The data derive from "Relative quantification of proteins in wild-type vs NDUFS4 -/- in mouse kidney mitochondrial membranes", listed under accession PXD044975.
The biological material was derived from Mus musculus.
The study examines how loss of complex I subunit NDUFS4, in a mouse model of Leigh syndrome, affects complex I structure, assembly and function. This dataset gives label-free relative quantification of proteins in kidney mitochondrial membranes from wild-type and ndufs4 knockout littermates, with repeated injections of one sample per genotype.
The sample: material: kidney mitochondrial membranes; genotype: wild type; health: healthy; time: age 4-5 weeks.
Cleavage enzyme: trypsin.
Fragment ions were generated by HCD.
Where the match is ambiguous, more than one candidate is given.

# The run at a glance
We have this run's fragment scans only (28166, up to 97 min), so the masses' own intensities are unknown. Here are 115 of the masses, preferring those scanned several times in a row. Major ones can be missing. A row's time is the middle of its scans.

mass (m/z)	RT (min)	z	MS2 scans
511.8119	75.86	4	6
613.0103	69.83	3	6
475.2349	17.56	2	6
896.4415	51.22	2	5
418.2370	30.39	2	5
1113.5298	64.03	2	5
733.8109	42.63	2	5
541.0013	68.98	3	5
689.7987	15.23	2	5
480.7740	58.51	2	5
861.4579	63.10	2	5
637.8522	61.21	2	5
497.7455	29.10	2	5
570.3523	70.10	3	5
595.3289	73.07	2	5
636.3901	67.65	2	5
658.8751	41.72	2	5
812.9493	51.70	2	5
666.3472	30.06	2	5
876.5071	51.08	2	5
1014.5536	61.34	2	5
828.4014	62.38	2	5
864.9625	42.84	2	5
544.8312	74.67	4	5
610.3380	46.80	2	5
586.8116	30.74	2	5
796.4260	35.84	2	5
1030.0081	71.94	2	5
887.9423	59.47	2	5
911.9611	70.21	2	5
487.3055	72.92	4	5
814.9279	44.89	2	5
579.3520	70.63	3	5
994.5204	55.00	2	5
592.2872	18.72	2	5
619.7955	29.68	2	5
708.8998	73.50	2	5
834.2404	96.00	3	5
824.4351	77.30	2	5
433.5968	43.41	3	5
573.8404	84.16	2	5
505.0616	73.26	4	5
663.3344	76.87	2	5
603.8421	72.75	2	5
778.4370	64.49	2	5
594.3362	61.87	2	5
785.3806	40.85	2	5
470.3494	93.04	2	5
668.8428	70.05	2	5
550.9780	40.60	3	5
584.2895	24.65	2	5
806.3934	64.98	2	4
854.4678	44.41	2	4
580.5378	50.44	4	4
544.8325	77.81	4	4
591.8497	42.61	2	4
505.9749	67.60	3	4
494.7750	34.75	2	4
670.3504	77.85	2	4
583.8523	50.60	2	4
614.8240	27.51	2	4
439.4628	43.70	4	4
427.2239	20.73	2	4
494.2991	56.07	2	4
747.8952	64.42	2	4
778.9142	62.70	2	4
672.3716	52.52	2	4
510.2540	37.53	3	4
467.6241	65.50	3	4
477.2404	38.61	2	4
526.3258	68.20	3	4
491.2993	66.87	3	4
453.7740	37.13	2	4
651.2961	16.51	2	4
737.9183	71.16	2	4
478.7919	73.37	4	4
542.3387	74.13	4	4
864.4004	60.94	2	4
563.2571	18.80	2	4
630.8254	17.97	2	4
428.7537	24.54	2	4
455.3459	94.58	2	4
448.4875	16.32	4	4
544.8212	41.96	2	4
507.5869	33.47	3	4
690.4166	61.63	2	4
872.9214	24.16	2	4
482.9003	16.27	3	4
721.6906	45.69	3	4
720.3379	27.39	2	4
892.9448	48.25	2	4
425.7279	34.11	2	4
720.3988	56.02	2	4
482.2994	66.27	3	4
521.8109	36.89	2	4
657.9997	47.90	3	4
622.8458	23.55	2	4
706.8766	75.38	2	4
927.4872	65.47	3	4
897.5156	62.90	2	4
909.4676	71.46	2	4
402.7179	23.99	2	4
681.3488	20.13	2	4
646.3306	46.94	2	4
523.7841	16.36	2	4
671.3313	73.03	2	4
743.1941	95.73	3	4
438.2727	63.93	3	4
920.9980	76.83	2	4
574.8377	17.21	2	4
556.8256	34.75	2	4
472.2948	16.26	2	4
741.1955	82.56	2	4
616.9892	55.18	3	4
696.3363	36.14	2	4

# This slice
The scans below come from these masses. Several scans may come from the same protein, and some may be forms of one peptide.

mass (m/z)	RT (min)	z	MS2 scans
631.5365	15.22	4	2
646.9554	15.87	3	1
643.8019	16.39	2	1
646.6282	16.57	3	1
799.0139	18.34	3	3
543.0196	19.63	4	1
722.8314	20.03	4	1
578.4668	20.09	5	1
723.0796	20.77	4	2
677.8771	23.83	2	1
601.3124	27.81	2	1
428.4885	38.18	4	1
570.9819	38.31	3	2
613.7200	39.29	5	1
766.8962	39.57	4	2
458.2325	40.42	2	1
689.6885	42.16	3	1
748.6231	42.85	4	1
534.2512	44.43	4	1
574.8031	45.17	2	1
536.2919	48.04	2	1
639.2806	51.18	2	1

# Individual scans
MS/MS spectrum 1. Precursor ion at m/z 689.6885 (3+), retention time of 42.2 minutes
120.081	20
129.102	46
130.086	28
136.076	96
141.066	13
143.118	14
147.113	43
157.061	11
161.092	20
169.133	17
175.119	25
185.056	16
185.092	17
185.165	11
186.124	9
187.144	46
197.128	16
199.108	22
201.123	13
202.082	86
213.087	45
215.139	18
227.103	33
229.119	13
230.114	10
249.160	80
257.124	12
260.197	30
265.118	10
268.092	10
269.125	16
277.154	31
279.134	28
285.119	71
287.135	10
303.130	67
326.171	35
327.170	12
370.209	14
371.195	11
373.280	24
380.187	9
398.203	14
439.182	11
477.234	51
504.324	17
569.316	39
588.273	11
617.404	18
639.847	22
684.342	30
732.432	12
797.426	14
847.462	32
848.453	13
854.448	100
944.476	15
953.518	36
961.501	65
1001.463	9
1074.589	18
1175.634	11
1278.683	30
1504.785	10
Candidate peptides:
  YLGTQPEPDIVGLDSGHIR, probability 99%
Interpreted peaks:
* 175.119 = y1
* 569.316 = y5
* 684.342 = y6
* 797.426 = y7
* 854.448 = y8
* 953.518 = y9
* 1278.683 = y12
* 639.847 = y12 2+
* 1504.785 = y14
* 277.154 = b2
* 1001.463 = b9
* 249.160 = a2
* 269.125 = int GTQ-H2O
* 287.135 = int GTQ
* 326.171 = int PDI
* 439.182 = int PEPD
* 136.076 = imm(Y)

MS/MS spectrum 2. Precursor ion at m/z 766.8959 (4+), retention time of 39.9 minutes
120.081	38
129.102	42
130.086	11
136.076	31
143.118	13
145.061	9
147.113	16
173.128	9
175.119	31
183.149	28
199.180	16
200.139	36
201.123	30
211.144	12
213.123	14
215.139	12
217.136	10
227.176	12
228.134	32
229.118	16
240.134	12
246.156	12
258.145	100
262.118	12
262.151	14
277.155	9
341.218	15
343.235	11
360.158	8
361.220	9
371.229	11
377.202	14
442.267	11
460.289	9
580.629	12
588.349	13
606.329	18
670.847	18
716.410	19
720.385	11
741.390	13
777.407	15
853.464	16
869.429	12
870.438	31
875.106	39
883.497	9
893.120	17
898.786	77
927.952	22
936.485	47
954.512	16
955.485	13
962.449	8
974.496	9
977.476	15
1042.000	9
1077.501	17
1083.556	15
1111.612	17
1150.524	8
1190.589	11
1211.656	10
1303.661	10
Candidate peptides:
  SGLLAGDRLVEVN[Deamidated]GENVEKETHQQVVSR, probability 99%
Interpreted peaks:
* 175.119 = y1
* 262.151 = y2
* 361.220 = y3
* 460.289 = y4
* 588.349 = y5
* 716.410 = y6
* 853.464 = y7
* 954.512 = y8
* 1083.556 = y9
* 1211.656 = y10
* 606.329 = y10 2+
* 670.847 = y11 2+
* 720.385 = y12 2+
* 777.407 = y13 2+
* 870.438 = y15 2+
* 580.629 = y15 3+
* 927.952 = y16 2+
* 977.476 = y17 2+
* 1042.000 = y18 2+
* 875.106 = y23 3+
* 898.786 = y24 3+
* 936.485 = y25 3+
* 145.061 = b2
* 258.145 = b3
* 371.229 = b4
* 442.267 = b5
* 883.497 = b9
* 1111.612 = b11
* 240.134 = b3-H2O
* 377.202 = b8-NH3 2+
* 343.235 = a4
* 199.180 = int LL-CO
* 200.139 = int QV-CO
* 201.123 = int VE-CO
* 227.176 = int LL
* 228.134 = int QV
* 229.118 = int VE

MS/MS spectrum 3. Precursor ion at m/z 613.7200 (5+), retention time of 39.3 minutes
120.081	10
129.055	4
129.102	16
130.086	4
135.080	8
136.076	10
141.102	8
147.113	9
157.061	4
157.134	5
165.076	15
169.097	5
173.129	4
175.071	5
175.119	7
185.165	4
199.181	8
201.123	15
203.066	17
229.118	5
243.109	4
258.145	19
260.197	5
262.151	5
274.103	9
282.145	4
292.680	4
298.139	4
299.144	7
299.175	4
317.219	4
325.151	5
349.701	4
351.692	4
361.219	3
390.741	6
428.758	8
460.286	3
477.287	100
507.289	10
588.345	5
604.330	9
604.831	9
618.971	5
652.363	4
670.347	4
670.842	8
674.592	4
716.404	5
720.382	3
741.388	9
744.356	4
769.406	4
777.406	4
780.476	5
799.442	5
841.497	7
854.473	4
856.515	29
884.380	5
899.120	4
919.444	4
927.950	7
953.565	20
The same neutral mass as scan 2, at another charge. Recurring here: that scan's y3, y4, y5, y6, y11 2+, y12 2+, y13 2+ and y16 2+.
Candidate peptides:
  SGLLAGDRLVEVN[Deamidated]GENVEKETHQQVVSR, probability 80%
  anything else, probability 20%
Interpreted peaks:
* 175.119 = y1
* 262.151 = y2
* 361.219 = y3
* 460.286 = y4
* 588.345 = y5
* 716.404 = y6
* 670.842 = y11 2+
* 720.382 = y12 2+
* 777.406 = y13 2+
* 927.950 = y16 2+
* 618.971 = y16 3+
* 258.145 = b3
* 349.701 = y6-H2O 2+
* 919.444 = y16-NH3 2+

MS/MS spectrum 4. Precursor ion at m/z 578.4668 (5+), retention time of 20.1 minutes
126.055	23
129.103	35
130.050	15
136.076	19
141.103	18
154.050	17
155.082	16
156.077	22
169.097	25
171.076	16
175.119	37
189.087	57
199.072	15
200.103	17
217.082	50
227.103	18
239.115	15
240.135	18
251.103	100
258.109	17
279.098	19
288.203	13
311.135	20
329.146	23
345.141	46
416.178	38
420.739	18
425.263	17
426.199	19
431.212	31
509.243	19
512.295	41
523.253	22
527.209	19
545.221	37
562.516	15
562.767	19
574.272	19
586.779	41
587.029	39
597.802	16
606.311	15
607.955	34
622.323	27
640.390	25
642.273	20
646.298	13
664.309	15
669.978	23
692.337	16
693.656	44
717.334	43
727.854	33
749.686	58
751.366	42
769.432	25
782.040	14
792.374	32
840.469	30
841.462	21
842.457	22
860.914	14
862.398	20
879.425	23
Candidate peptides:
  SEQAEPPAAADTHEAGDQNEAEKSHLR, probability 99%
Interpreted peaks:
* 175.119 = y1
* 288.203 = y2
* 425.263 = y3
* 512.295 = y4
* 640.390 = y5
* 769.432 = y6
* 840.469 = y7
* 420.739 = y7 2+
* 606.311 = y10 2+
* 692.337 = y12 2+
* 727.854 = y13 2+
* 792.374 = y14 2+
* 574.272 = y15 3+
* 607.955 = y16 3+
* 646.298 = y17 3+
* 669.978 = y18 3+
* 693.656 = y19 3+
* 717.334 = y20 3+
* 749.686 = y21 3+
* 782.040 = y22 3+
* 217.082 = b2
* 345.141 = b3
* 416.178 = b4
* 545.221 = b5
* 642.273 = b6
* 597.802 = y10-NH3 2+
* 199.072 = b2-H2O
* 527.209 = b5-H2O
* 189.087 = a2
* 141.103 = int PA-CO
* 169.097 = int PA
* 200.103 = int QA
* 227.103 = int EP
* 239.115 = int TH
* 240.135 = int PAA
* 258.109 = int EQ
* 311.135 = int EQA-H2O
* 329.146 = int EQA
* 426.199 = int QAEP
* 523.253 = int PPAAAD
Probably mixed in: DYQELM[Oxidation]NTK, 2+, precursor 579.26. Ions: b2 279.098, y4 509.243, y5 622.323, y6 751.366, y7 879.425

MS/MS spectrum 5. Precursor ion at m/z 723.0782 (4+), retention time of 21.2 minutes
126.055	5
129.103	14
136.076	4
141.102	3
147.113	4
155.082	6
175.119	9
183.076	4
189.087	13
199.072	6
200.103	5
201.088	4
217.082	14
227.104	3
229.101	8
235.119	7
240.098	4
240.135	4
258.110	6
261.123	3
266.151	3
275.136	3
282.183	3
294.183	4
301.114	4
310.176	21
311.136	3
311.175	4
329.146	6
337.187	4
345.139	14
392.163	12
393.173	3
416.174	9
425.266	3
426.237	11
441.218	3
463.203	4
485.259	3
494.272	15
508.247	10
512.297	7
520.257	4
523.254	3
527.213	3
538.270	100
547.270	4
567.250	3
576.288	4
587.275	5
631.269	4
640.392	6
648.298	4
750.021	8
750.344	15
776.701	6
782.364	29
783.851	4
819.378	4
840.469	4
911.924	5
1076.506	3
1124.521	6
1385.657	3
Against scan 4, this peptide measures about 0.99 Da heavier. Shared peaks include that scan's b2, b3, b4, y1, y3, y4, y5 and y7. Moved by the same mass, divided by the ion's charge: that scan's y21 3+ to 750.021, y22 3+ to 782.364.
Candidate peptides:
  SEQAEPPAAADTHEAGDQN[Deamidated]EAEKSHLR, probability 85%
  SEQAEPPAAADTHEAGDQ[Deamidated]NEAEKSHLR, probability 5%
Interpreted peaks for the first candidate:
* 175.119 = y1
* 425.266 = y3
* 512.297 = y4
* 640.392 = y5
* 840.469 = y7
* 485.259 = y8 2+
* 911.924 = y16 2+
* 1124.521 = y21 2+
* 750.021 = y21 3+
* 782.364 = y22 3+
* 217.082 = b2
* 345.139 = b3
* 416.174 = b4
* 783.851 = y14-H2O 2+
* 199.072 = b2-H2O
* 527.213 = b5-H2O
* 189.087 = a2
* 240.135 = int PAA
* 258.110 = int AAD
* 266.151 = int PPA
* 301.114 = int GDQ
* 311.136 = int EQA-H2O
* 329.146 = int EQA
* 337.187 = int PPAA
* 523.254 = int PPAAAD

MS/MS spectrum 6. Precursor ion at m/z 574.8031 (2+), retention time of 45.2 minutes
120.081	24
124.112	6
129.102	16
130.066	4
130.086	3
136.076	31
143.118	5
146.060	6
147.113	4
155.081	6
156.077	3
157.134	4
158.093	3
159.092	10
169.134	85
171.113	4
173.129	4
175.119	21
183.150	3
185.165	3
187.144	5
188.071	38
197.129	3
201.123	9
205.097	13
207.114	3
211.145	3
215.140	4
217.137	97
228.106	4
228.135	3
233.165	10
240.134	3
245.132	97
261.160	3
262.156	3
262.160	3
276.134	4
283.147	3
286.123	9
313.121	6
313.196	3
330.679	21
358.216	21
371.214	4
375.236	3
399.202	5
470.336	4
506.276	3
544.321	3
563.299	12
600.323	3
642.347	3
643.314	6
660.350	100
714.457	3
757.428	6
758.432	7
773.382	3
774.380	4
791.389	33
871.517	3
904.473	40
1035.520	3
Candidate peptides:
  LMIMPGMISR, probability 99%
Interpreted peaks:
* 175.119 = y1
* 375.236 = y3
* 506.276 = y4
* 563.299 = y5
* 660.350 = y6
* 330.679 = y6 2+
* 791.389 = y7
* 904.473 = y8
* 1035.520 = y9
* 245.132 = b2
* 358.216 = b3
* 774.380 = b7
* 158.093 = y1-NH3
* 773.382 = y7-H2O
* 217.137 = a2
* 155.081 = int PG
* 173.129 = int IS-CO
* 201.123 = int IS
* 286.123 = int MPG

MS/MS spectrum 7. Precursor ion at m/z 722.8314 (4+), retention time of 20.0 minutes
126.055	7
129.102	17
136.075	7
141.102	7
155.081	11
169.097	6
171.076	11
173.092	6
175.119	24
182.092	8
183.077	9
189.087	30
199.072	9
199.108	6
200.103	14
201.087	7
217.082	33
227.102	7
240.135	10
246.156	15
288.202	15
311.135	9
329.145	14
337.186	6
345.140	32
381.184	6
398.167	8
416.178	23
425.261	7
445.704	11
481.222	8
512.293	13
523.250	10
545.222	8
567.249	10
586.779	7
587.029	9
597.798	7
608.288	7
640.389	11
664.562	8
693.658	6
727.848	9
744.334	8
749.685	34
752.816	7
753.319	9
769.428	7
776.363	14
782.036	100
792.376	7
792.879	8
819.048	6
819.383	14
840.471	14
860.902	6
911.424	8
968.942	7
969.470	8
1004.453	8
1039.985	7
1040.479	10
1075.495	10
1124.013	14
The same neutral mass as scan 4, in a different charge state and at about the same time. The peaks in common include that scan's y5, y6, y7, y13 2+, y14 2+, y19 3+, y21 3+ and y22 3+.
Candidate peptides:
  SEQAEPPAAADTHEAGDQNEAEKSHLR, probability 99%
Interpreted peaks:
* 175.119 = y1
* 288.202 = y2
* 425.261 = y3
* 512.293 = y4
* 640.389 = y5
* 769.428 = y6
* 840.471 = y7
* 727.848 = y13 2+
* 792.376 = y14 2+
* 860.902 = y15 2+
* 911.424 = y16 2+
* 968.942 = y17 2+
* 1004.453 = y18 2+
* 1039.985 = y19 2+
* 693.658 = y19 3+
* 1075.495 = y20 2+
* 1124.013 = y21 2+
* 749.685 = y21 3+
* 782.036 = y22 3+
* 217.082 = b2
* 345.140 = b3
* 416.178 = b4
* 545.222 = b5
* 753.319 = b15 2+
* 597.798 = y10-NH3 2+
* 199.072 = b2-H2O
* 398.167 = b4-H2O
* 744.334 = b15-H2O 2+
* 189.087 = a2
* 141.102 = int PA-CO
* 169.097 = int PA
* 173.092 = int AE-CO
* 183.077 = int AE-H2O
* 199.108 = int EP-CO
* 200.103 = int QA
* 201.087 = int AE
* 227.102 = int EP
* 240.135 = int PAA
* 311.135 = int EQA-H2O
* 329.145 = int EQA
* 337.186 = int PPAA
* 523.250 = int PPAAAD
* 792.879 = y14 2+ M+1
* 1040.479 = y19 2+ M+1

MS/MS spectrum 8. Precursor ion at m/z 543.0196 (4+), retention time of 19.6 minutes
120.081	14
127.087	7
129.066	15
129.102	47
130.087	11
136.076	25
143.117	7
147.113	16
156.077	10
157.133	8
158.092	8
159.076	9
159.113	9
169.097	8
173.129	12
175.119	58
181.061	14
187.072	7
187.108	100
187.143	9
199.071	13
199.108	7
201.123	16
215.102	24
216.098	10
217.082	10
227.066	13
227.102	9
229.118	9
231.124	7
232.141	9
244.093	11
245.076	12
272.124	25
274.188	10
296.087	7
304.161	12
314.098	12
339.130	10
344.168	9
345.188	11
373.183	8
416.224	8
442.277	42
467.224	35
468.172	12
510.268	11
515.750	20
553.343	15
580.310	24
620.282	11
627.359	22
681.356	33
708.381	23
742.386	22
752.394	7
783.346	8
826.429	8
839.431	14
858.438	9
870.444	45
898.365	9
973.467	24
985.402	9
Candidate peptides:
  EDITHIYKHPEGSEAERR picked at isotope +2, probability 60%
  anything else, probability 40%
Interpreted peaks:
* 175.119 = y1
* 467.224 = y8 2+
* 515.750 = y9 2+
* 344.168 = y9 3+
* 245.076 = b2
* 158.092 = y1-NH3
* 227.066 = b2-H2O
* 217.082 = a2
* 136.076 = imm(Y)

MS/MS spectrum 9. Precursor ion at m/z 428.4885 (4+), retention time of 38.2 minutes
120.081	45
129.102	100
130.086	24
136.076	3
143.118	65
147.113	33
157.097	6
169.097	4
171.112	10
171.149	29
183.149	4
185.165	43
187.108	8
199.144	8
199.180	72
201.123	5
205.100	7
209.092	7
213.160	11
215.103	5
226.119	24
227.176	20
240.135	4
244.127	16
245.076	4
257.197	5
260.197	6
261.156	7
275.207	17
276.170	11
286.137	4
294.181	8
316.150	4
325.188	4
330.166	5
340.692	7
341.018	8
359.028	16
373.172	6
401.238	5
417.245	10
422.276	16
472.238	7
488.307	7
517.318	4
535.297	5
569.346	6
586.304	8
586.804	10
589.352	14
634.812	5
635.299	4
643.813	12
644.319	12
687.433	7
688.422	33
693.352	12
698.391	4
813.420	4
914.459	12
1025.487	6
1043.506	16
Candidate peptides:
  LLVVDKETDEFFKK, probability 99%
Interpreted peaks:
* 147.113 = y1
* 275.207 = y2
* 422.276 = y3
* 569.346 = y4
* 698.391 = y5
* 813.420 = y6
* 914.459 = y7
* 1043.506 = y8
* 586.304 = y9 2+
* 643.813 = y10 2+
* 693.352 = y11 2+
* 227.176 = b2
* 129.102 = y1-H2O
* 130.086 = y1-NH3
* 257.197 = y2-H2O
* 340.692 = y5-H2O 2+
* 1025.487 = y8-H2O
* 634.812 = y10-H2O 2+
* 635.299 = y10-NH3 2+
* 199.180 = a2
* 373.172 = int DKE
* 472.238 = int VDKE
* 120.081 = imm(F)
* 586.804 = y9 2+ M+1
* 644.319 = y10 2+ M+1

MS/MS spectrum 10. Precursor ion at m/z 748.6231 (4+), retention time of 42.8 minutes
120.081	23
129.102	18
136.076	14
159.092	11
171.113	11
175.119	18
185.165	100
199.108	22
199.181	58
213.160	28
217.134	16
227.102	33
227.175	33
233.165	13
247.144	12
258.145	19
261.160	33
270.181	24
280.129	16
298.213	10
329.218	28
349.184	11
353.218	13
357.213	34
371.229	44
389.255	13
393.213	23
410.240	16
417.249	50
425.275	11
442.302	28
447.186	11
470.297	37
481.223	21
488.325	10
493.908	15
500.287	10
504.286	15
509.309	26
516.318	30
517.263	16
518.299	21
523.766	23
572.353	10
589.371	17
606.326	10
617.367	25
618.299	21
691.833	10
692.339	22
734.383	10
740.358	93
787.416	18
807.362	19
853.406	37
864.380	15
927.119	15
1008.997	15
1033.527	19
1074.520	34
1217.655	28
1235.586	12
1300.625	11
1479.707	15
Candidate peptides:
  VIPSQEHLDGPLPEPFSN[Deamidated]GEIQKESSR, probability 90%
Interpreted peaks:
* 175.119 = y1
* 349.184 = y3
* 606.326 = y5
* 734.383 = y6
* 1033.527 = y9
* 517.263 = y9 2+
* 1235.586 = y11
* 618.299 = y11 2+
* 691.833 = y12 2+
* 1479.707 = y13
* 740.358 = y13 2+
* 493.908 = y13 3+
* 853.406 = y15 2+
* 927.119 = y25 3+
* 213.160 = b2
* 185.165 = a2
* 447.186 = int PFSN[Deamidated]
* 692.339 = int PSQEHL
* 120.081 = imm(F)

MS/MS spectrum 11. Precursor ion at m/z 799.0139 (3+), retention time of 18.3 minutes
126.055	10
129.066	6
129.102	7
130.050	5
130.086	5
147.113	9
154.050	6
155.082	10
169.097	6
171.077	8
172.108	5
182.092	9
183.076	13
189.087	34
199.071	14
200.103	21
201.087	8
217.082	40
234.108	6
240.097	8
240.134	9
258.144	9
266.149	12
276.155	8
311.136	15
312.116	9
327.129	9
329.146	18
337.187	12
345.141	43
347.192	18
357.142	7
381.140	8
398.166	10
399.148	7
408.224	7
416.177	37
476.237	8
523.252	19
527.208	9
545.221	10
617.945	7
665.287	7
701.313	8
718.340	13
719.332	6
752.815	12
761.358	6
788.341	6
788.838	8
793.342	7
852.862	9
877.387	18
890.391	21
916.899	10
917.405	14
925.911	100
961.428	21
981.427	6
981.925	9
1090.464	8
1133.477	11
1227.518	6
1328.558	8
Relative to scan 7, this peptide measures about 493.28 Da lighter. Recurring here: that scan's b2, b3, b4 and b5. Shifted by that mass, divided by the ion's charge: scan 7's y5 to 147.113 (y1 here), y6 to 276.155 (y2 here), y7 to 347.192 (y3 here), y19 2+ to 793.342 (y15 2+ here), y21 2+ to 877.387 (y17 2+ here).
Candidate peptides:
  SEQAEPPAAADTHEAGDQNEAEK, probability 99%
Interpreted peaks:
* 147.113 = y1
* 276.155 = y2
* 347.192 = y3
* 476.237 = y4
* 718.340 = y6
* 890.391 = y8
* 961.428 = y9
* 1090.464 = y10
* 1227.518 = y11
* 1328.558 = y12
* 793.342 = y15 2+
* 877.387 = y17 2+
* 925.911 = y18 2+
* 217.082 = b2
* 345.141 = b3
* 416.177 = b4
* 545.221 = b5
* 129.102 = y1-H2O
* 130.086 = y1-NH3
* 258.144 = y2-H2O
* 701.313 = y6-NH3
* 916.899 = y18-H2O 2+
* 917.405 = y18-NH3 2+
* 981.427 = y19-H2O 2+
* 981.925 = y19-NH3 2+
* 199.071 = b2-H2O
* 327.129 = b3-H2O
* 398.166 = b4-H2O
* 399.148 = b4-NH3
* 527.208 = b5-H2O
* 189.087 = a2
* 129.066 = int AG
* 169.097 = int PA
* 172.108 = int QA-CO
* 183.076 = int AE-H2O
* 200.103 = int QA
* 201.087 = int AE
* 240.134 = int PAA
* 266.149 = int PPA
* 311.136 = int EQA-H2O
* 329.146 = int EQA
* 337.187 = int PPAA
* 408.224 = int PPAAA
* 523.252 = int PPAAAD

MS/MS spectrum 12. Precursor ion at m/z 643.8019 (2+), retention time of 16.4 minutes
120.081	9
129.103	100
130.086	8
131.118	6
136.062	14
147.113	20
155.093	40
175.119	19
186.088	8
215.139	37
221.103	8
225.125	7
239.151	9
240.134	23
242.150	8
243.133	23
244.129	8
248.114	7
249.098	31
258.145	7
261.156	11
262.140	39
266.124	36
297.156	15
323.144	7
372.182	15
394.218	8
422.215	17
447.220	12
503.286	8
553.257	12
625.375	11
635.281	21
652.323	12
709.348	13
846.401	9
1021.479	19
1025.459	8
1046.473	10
Candidate peptides:
  HQGVMVGMGQKD, probability 99%
Interpreted peaks:
* 262.140 = y2
* 447.220 = y4
* 635.281 = y6
* 1021.479 = y10
* 266.124 = b2
* 323.144 = b3
* 422.215 = b4
* 553.257 = b5
* 652.323 = b6
* 709.348 = b7
* 1025.459 = b10
* 244.129 = y2-H2O
* 248.114 = b2-H2O
* 249.098 = b2-NH3
* 394.218 = a4

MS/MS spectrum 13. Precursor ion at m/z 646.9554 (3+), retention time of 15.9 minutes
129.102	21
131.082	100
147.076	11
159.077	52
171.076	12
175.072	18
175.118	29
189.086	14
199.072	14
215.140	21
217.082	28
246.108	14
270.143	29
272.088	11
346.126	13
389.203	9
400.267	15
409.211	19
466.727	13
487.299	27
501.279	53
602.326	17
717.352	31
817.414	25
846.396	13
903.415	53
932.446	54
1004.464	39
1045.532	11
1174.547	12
Candidate peptides:
  SASSDTSEELN[Deamidated]SQDSPKR, probability 99%
Interpreted peaks:
* 175.118 = y1
* 400.267 = y3
* 487.299 = y4
* 602.326 = y5
* 817.414 = y7
* 409.211 = y7 2+
* 932.446 = y8
* 466.727 = y8 2+
* 1045.532 = y9
* 159.077 = b2
* 246.108 = b3
* 131.082 = a2
* 147.076 = int SS-CO
* 171.076 = int TS-H2O
* 175.072 = int SS
* 189.086 = int TS
* 199.072 = int DT-H2O
* 217.082 = int DT
* 346.126 = int SEE

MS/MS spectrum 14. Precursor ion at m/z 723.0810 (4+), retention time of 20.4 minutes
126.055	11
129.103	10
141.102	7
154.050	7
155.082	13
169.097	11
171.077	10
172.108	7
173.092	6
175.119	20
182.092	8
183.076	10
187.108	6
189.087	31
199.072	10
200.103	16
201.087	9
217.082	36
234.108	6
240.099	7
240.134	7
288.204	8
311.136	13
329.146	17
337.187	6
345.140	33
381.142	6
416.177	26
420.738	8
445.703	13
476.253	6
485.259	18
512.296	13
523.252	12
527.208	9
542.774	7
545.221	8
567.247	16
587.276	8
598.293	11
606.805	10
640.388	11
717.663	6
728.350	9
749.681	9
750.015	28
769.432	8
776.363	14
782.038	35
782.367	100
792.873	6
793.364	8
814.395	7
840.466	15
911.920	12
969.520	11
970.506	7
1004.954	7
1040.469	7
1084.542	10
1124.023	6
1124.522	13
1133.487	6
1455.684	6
The same precursor as scan 5. Shared peaks include scan 5's y4, y5, y7, y8 2+, y16 2+, y21 2+, y21 3+ and y22 3+.
Candidate peptides:
  SEQAEPPAAADTHEAGDQN[Deamidated]EAEKSHLR, probability 99%
Interpreted peaks:
* 175.119 = y1
* 288.204 = y2
* 512.296 = y4
* 640.388 = y5
* 769.432 = y6
* 840.466 = y7
* 420.738 = y7 2+
* 969.520 = y8
* 485.259 = y8 2+
* 1084.542 = y9
* 542.774 = y9 2+
* 606.805 = y10 2+
* 1455.684 = y13
* 728.350 = y13 2+
* 792.873 = y14 2+
* 911.920 = y16 2+
* 1004.954 = y18 2+
* 1040.469 = y19 2+
* 717.663 = y20 3+
* 1124.522 = y21 2+
* 750.015 = y21 3+
* 782.367 = y22 3+
* 217.082 = b2
* 345.140 = b3
* 416.177 = b4
* 545.221 = b5
* 476.253 = y8-H2O 2+
* 598.293 = y10-NH3 2+
* 199.072 = b2-H2O
* 527.208 = b5-H2O
* 189.087 = a2
* 141.102 = int PA-CO
* 169.097 = int PA
* 172.108 = int QA-CO
* 173.092 = int AE-CO
* 183.076 = int AE-H2O
* 200.103 = int QA
* 201.087 = int AE
* 240.134 = int PAA
* 311.136 = int EQA-H2O
* 329.146 = int EQA
* 337.187 = int PPAA
* 523.252 = int PPAAAD

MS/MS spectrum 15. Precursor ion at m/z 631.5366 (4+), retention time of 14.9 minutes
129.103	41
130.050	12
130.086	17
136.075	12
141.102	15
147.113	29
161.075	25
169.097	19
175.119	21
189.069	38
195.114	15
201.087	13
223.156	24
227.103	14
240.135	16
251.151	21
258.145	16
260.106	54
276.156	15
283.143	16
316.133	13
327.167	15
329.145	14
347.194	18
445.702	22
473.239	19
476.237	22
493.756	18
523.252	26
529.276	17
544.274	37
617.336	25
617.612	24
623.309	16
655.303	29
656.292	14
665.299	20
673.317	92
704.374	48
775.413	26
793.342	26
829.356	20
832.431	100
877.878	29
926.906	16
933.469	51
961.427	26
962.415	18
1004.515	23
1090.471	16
Compared with scan 11, this peptide measures about 128.10 Da heavier. Recurring here: scan 11's y1, y2, y3, y4, y9, y10 and y15 2+. Shifted by that mass: that scan's b3 to 473.239 (b4 here), b4 to 544.274 (b5 here), b5 to 673.317 (b6 here).
Candidate peptides:
  KSEQAEPPAAADTHEAGDQNEAEK, probability 90%
Interpreted peaks:
* 147.113 = y1
* 276.156 = y2
* 347.194 = y3
* 476.237 = y4
* 445.702 = y8 2+
* 961.427 = y9
* 1090.471 = y10
* 793.342 = y15 2+
* 617.612 = y18 3+
* 473.239 = b4
* 544.274 = b5
* 673.317 = b6
* 129.103 = y1-H2O
* 130.086 = y1-NH3
* 258.145 = y2-H2O
* 327.167 = b3-H2O
* 655.303 = b6-H2O
* 656.292 = b6-NH3
* 240.135 = int PAA
* 329.145 = int EQA
* 523.252 = int PPAAAD

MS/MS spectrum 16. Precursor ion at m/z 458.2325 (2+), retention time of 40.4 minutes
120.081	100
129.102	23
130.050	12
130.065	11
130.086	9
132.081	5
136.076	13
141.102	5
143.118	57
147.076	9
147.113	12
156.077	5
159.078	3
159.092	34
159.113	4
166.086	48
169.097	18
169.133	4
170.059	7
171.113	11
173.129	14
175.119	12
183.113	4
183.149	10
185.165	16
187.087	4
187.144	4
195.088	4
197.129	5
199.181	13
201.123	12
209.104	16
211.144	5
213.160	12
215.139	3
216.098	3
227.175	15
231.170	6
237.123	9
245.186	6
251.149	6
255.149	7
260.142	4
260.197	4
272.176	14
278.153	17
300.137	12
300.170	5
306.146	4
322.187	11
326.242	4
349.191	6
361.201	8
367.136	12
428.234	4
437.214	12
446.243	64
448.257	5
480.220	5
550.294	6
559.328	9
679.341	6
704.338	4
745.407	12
Candidate peptides: unidentified

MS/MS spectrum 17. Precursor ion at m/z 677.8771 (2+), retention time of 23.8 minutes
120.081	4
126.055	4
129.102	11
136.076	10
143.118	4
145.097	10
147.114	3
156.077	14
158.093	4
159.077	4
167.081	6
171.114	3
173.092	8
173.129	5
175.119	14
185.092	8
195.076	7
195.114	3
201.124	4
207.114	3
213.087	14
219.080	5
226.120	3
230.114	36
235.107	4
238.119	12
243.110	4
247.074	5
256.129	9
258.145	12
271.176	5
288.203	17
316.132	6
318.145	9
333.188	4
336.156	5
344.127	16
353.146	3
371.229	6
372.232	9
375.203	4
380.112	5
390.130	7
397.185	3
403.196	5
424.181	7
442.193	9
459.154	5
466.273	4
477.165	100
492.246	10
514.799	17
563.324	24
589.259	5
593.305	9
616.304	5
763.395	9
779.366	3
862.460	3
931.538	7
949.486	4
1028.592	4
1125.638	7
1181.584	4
Candidate peptides:
  TQPPPKLPVGPSH, probability 99%
Interpreted peaks:
* 156.077 = y1
* 243.110 = y2
* 397.185 = y4
* 593.305 = y6
* 931.538 = y9
* 466.273 = y9 2+
* 1028.592 = y10
* 514.799 = y10 2+
* 1125.638 = y11
* 563.324 = y11 2+
* 230.114 = b2
* 213.087 = b2-NH3

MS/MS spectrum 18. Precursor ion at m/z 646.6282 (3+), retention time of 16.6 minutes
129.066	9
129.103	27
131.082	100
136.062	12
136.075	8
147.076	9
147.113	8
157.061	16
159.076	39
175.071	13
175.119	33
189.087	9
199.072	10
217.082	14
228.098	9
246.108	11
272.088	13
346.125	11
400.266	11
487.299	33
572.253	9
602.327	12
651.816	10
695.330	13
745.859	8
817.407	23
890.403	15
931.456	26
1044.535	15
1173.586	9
Compared with scan 13, the neutral mass is about 0.98 Da lighter. The peaks in common include scan 13's b2, b3, y1, y3, y4, y5 and y7. Shifted by that mass: scan 13's y8 to 931.456, y9 to 1044.535.
Candidate peptides:
  SASSDTSEELNSQDSPKR, probability 99%
Interpreted peaks:
* 175.119 = y1
* 400.266 = y3
* 487.299 = y4
* 602.327 = y5
* 817.407 = y7
* 931.456 = y8
* 1044.535 = y9
* 1173.586 = y10
* 651.816 = y11 2+
* 695.330 = y12 2+
* 745.859 = y13 2+
* 890.403 = y16 2+
* 159.076 = b2
* 246.108 = b3
* 228.098 = b3-H2O
* 131.082 = a2
* 147.076 = int SS-CO
* 157.061 = int SS-H2O
* 175.071 = int SS
* 189.087 = int TS
* 199.072 = int DT-H2O
* 217.082 = int DT
* 346.125 = int SEE

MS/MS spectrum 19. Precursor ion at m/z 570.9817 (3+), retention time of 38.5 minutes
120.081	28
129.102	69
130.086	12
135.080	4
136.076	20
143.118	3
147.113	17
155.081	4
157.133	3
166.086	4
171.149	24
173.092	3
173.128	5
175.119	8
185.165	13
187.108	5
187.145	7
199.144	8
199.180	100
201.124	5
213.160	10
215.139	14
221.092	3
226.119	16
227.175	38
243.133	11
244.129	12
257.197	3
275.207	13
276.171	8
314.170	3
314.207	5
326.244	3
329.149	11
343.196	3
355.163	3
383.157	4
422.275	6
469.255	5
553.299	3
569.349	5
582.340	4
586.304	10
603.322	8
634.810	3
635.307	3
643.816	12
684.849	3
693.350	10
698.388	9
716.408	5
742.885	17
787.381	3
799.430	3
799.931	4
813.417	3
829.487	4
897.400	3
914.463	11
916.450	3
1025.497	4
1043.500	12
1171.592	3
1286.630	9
Same neutral mass as scan 9, in a different charge state and at about the same time. The peaks in common include scan 9's y4, y5, y6, y7, y8, y9 2+, y10 2+ and y11 2+.
Candidate peptides:
  LLVVDKETDEFFKK, probability 99%
Interpreted peaks:
* 147.113 = y1
* 275.207 = y2
* 422.275 = y3
* 569.349 = y4
* 698.388 = y5
* 813.417 = y6
* 914.463 = y7
* 1043.500 = y8
* 1171.592 = y9
* 586.304 = y9 2+
* 1286.630 = y10
* 643.816 = y10 2+
* 693.350 = y11 2+
* 742.885 = y12 2+
* 799.430 = y13 2+
* 227.175 = b2
* 326.244 = b3
* 129.102 = y1-H2O
* 130.086 = y1-NH3
* 257.197 = y2-H2O
* 1025.497 = y8-H2O
* 634.810 = y10-H2O 2+
* 635.307 = y10-NH3 2+
* 199.180 = a2
* 171.149 = int VV-CO
* 185.165 = int LV-CO
* 199.144 = int VV
* 213.160 = int LV
* 244.129 = int DK
* 276.171 = int FK
* 314.170 = int VVD
* 343.196 = int VDK
* 120.081 = imm(F)
* 799.931 = y13 2+ M+1

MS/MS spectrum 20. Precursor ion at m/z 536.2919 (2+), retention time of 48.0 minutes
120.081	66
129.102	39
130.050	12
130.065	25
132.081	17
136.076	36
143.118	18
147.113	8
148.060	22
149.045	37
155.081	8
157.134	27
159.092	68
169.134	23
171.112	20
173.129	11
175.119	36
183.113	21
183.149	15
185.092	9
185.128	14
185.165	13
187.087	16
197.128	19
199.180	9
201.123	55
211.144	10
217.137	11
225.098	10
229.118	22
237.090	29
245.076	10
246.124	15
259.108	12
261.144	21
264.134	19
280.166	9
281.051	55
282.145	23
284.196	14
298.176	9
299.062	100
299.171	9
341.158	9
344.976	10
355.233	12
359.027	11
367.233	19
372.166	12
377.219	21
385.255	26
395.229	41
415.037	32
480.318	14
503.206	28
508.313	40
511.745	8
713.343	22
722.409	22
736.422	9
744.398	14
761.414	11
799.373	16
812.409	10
Candidate peptides:
  EVVPPSIIMS, probability 45%
  anything else, probability 55%
Interpreted peaks:
* 237.090 = y2
* 744.398 = y7
* 229.118 = b2
* 722.409 = b7
* 201.123 = a2

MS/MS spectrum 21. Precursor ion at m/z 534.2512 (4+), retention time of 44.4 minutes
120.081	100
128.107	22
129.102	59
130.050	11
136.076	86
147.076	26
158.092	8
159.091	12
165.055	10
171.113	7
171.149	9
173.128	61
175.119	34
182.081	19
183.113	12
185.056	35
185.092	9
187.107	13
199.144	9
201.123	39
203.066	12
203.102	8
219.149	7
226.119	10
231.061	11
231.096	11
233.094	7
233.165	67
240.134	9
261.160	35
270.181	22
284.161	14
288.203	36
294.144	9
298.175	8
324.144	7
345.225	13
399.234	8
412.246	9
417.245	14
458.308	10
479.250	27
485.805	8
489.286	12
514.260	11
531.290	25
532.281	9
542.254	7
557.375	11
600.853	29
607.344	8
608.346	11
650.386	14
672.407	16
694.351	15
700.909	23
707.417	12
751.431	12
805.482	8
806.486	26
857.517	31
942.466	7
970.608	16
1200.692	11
Candidate peptides:
  DDMEKIWHHTFYNELR, probability 90%
Interpreted peaks:
* 175.119 = y1
* 288.203 = y2
* 417.245 = y3
* 531.290 = y4
* 694.351 = y5
* 942.466 = y7
* 231.061 = b2
* 158.092 = y1-NH3
* 399.234 = y3-H2O
* 514.260 = y4-NH3
* 203.066 = a2
* 120.081 = imm(F)
* 136.076 = imm(Y)
* 159.091 = imm(W)

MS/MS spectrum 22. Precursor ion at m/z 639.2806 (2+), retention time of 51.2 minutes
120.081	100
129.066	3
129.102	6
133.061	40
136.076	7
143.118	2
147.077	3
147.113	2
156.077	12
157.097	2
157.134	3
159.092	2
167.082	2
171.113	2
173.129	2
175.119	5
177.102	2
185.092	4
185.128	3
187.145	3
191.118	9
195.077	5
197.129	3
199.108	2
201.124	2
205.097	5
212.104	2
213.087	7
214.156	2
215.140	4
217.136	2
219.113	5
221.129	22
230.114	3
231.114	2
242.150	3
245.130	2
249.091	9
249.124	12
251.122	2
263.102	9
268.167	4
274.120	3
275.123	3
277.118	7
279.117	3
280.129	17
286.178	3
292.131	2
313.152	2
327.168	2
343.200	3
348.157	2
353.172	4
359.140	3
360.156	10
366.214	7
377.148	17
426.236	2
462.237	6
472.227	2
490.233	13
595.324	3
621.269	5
Candidate peptides:
  M[Oxidation]TQIMFETFN, probability 99%
Interpreted peaks:
* 133.061 = y1
* 280.129 = y2
* 249.091 = b2
* 377.148 = b3
* 490.233 = b4
* 621.269 = b5
* 263.102 = y2-NH3
* 185.092 = b2-CH4SO
* 313.152 = b3-CH4SO
* 359.140 = b3-H2O
* 426.236 = b4-CH4SO
* 472.227 = b4-H2O
* 462.237 = a4
* 212.104 = int TQ-H2O
* 214.156 = int QI-CO
* 217.136 = int IM-CO
* 221.129 = int TF-CO
* 230.114 = int TQ
* 231.114 = int TF-H2O
* 242.150 = int QI
* 245.130 = int IM
* 249.124 = int TF
* 251.122 = int MF-CO
* 277.118 = int FE
* 279.117 = int MF
* 343.200 = int TQI
* 120.081 = imm(F)

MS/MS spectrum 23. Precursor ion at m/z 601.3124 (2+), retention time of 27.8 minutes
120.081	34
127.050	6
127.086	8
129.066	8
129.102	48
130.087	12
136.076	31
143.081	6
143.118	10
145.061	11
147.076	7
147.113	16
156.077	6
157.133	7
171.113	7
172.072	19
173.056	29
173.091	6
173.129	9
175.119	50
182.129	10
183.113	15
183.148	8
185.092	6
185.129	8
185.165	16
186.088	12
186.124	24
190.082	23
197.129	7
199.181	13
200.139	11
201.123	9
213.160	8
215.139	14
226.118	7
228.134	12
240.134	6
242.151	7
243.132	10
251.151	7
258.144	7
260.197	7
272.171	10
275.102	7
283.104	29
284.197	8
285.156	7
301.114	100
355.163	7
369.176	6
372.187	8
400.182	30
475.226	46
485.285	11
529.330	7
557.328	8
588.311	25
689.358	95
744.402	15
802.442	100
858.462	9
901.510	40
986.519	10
Candidate peptides:
  DGQVITIGNER, probability 99%
Interpreted peaks:
* 175.119 = y1
* 475.226 = y4
* 588.311 = y5
* 689.358 = y6
* 802.442 = y7
* 901.510 = y8
* 173.056 = b2
* 301.114 = b3
* 400.182 = b4
* 283.104 = b3-H2O
* 145.061 = a2
* 372.187 = a4
* 143.118 = int IG-CO
* 171.113 = int IG
* 172.072 = int GN
* 185.165 = int VI-CO
* 186.088 = int GQ
* 197.129 = int IT-H2O
* 200.139 = int QV-CO
* 213.160 = int VI
* 215.139 = int IT
* 228.134 = int QV
* 285.156 = int GQV

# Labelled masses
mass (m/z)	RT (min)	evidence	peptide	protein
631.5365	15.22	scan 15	KSEQAEPPAAADTHEAGDQNEAEK	Nherf1
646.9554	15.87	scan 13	SASSDTSEELN[Deamidated]SQDSPKR	Nherf1
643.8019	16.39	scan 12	HQGVMVGMGQKD	Actg1 (or a close relative)
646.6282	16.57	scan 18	SASSDTSEELNSQDSPKR	Nherf1
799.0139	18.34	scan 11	SEQAEPPAAADTHEAGDQNEAEK	Nherf1
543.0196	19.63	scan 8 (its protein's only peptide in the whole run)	EDITHIYKHPEGSEAERR picked at isotope +2 (uncertain)	Tgm1, if the peptide is right (rests on one peptide)
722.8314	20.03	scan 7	SEQAEPPAAADTHEAGDQNEAEKSHLR	Nherf1
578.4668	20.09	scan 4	SEQAEPPAAADTHEAGDQNEAEKSHLR	Nherf1
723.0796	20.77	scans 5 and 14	SEQAEPPAAADTHEAGDQN[Deamidated]EAEKSHLR	Nherf1
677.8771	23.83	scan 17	TQPPPKLPVGPSH	Ndufa7
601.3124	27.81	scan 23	DGQVITIGNER	Actg1 (or a close relative)
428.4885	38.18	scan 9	LLVVDKETDEFFKK	Nherf1
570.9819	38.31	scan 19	LLVVDKETDEFFKK	Nherf1
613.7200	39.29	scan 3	SGLLAGDRLVEVN[Deamidated]GENVEKETHQQVVSR (uncertain)	Nherf1, if the peptide is right
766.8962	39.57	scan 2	SGLLAGDRLVEVN[Deamidated]GENVEKETHQQVVSR	Nherf1
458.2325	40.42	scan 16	unlabelled	-
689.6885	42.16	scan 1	YLGTQPEPDIVGLDSGHIR	Tst
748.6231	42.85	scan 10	VIPSQEHLDGPLPEPFSN[Deamidated]GEIQKESSR	Nherf1
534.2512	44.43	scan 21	DDMEKIWHHTFYNELR	Actg1 (or a close relative)
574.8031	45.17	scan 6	LMIMPGMISR	Slc5a10
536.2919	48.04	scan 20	EVVPPSIIMS (only a guess)	Ndufa7, if the peptide is right
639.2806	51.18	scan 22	M[Oxidation]TQIMFETFN	Actg1 (or a close relative)

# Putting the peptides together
- Scans 2, 4, 5, 7, 9, 10, 11, 13, 14, 15, 18 and 19: 7 peptides of Na(+)/H(+) exchange regulatory cofactor NHE-RF1 (Nherf1, P70441). These scans cover residues 51-78, 116-143, 223-236, 239-265 and 283-300 of its 355 residues. Scan 3 may belong here too.
- Scans 12, 21, 22 and 23: 4 peptides of Actin, cytoplasmic 2 (Actg1, P63260). These scans cover residues 40-51, 80-95, 119-128 and 244-254 of its 375 residues. Each could also come from a close relative.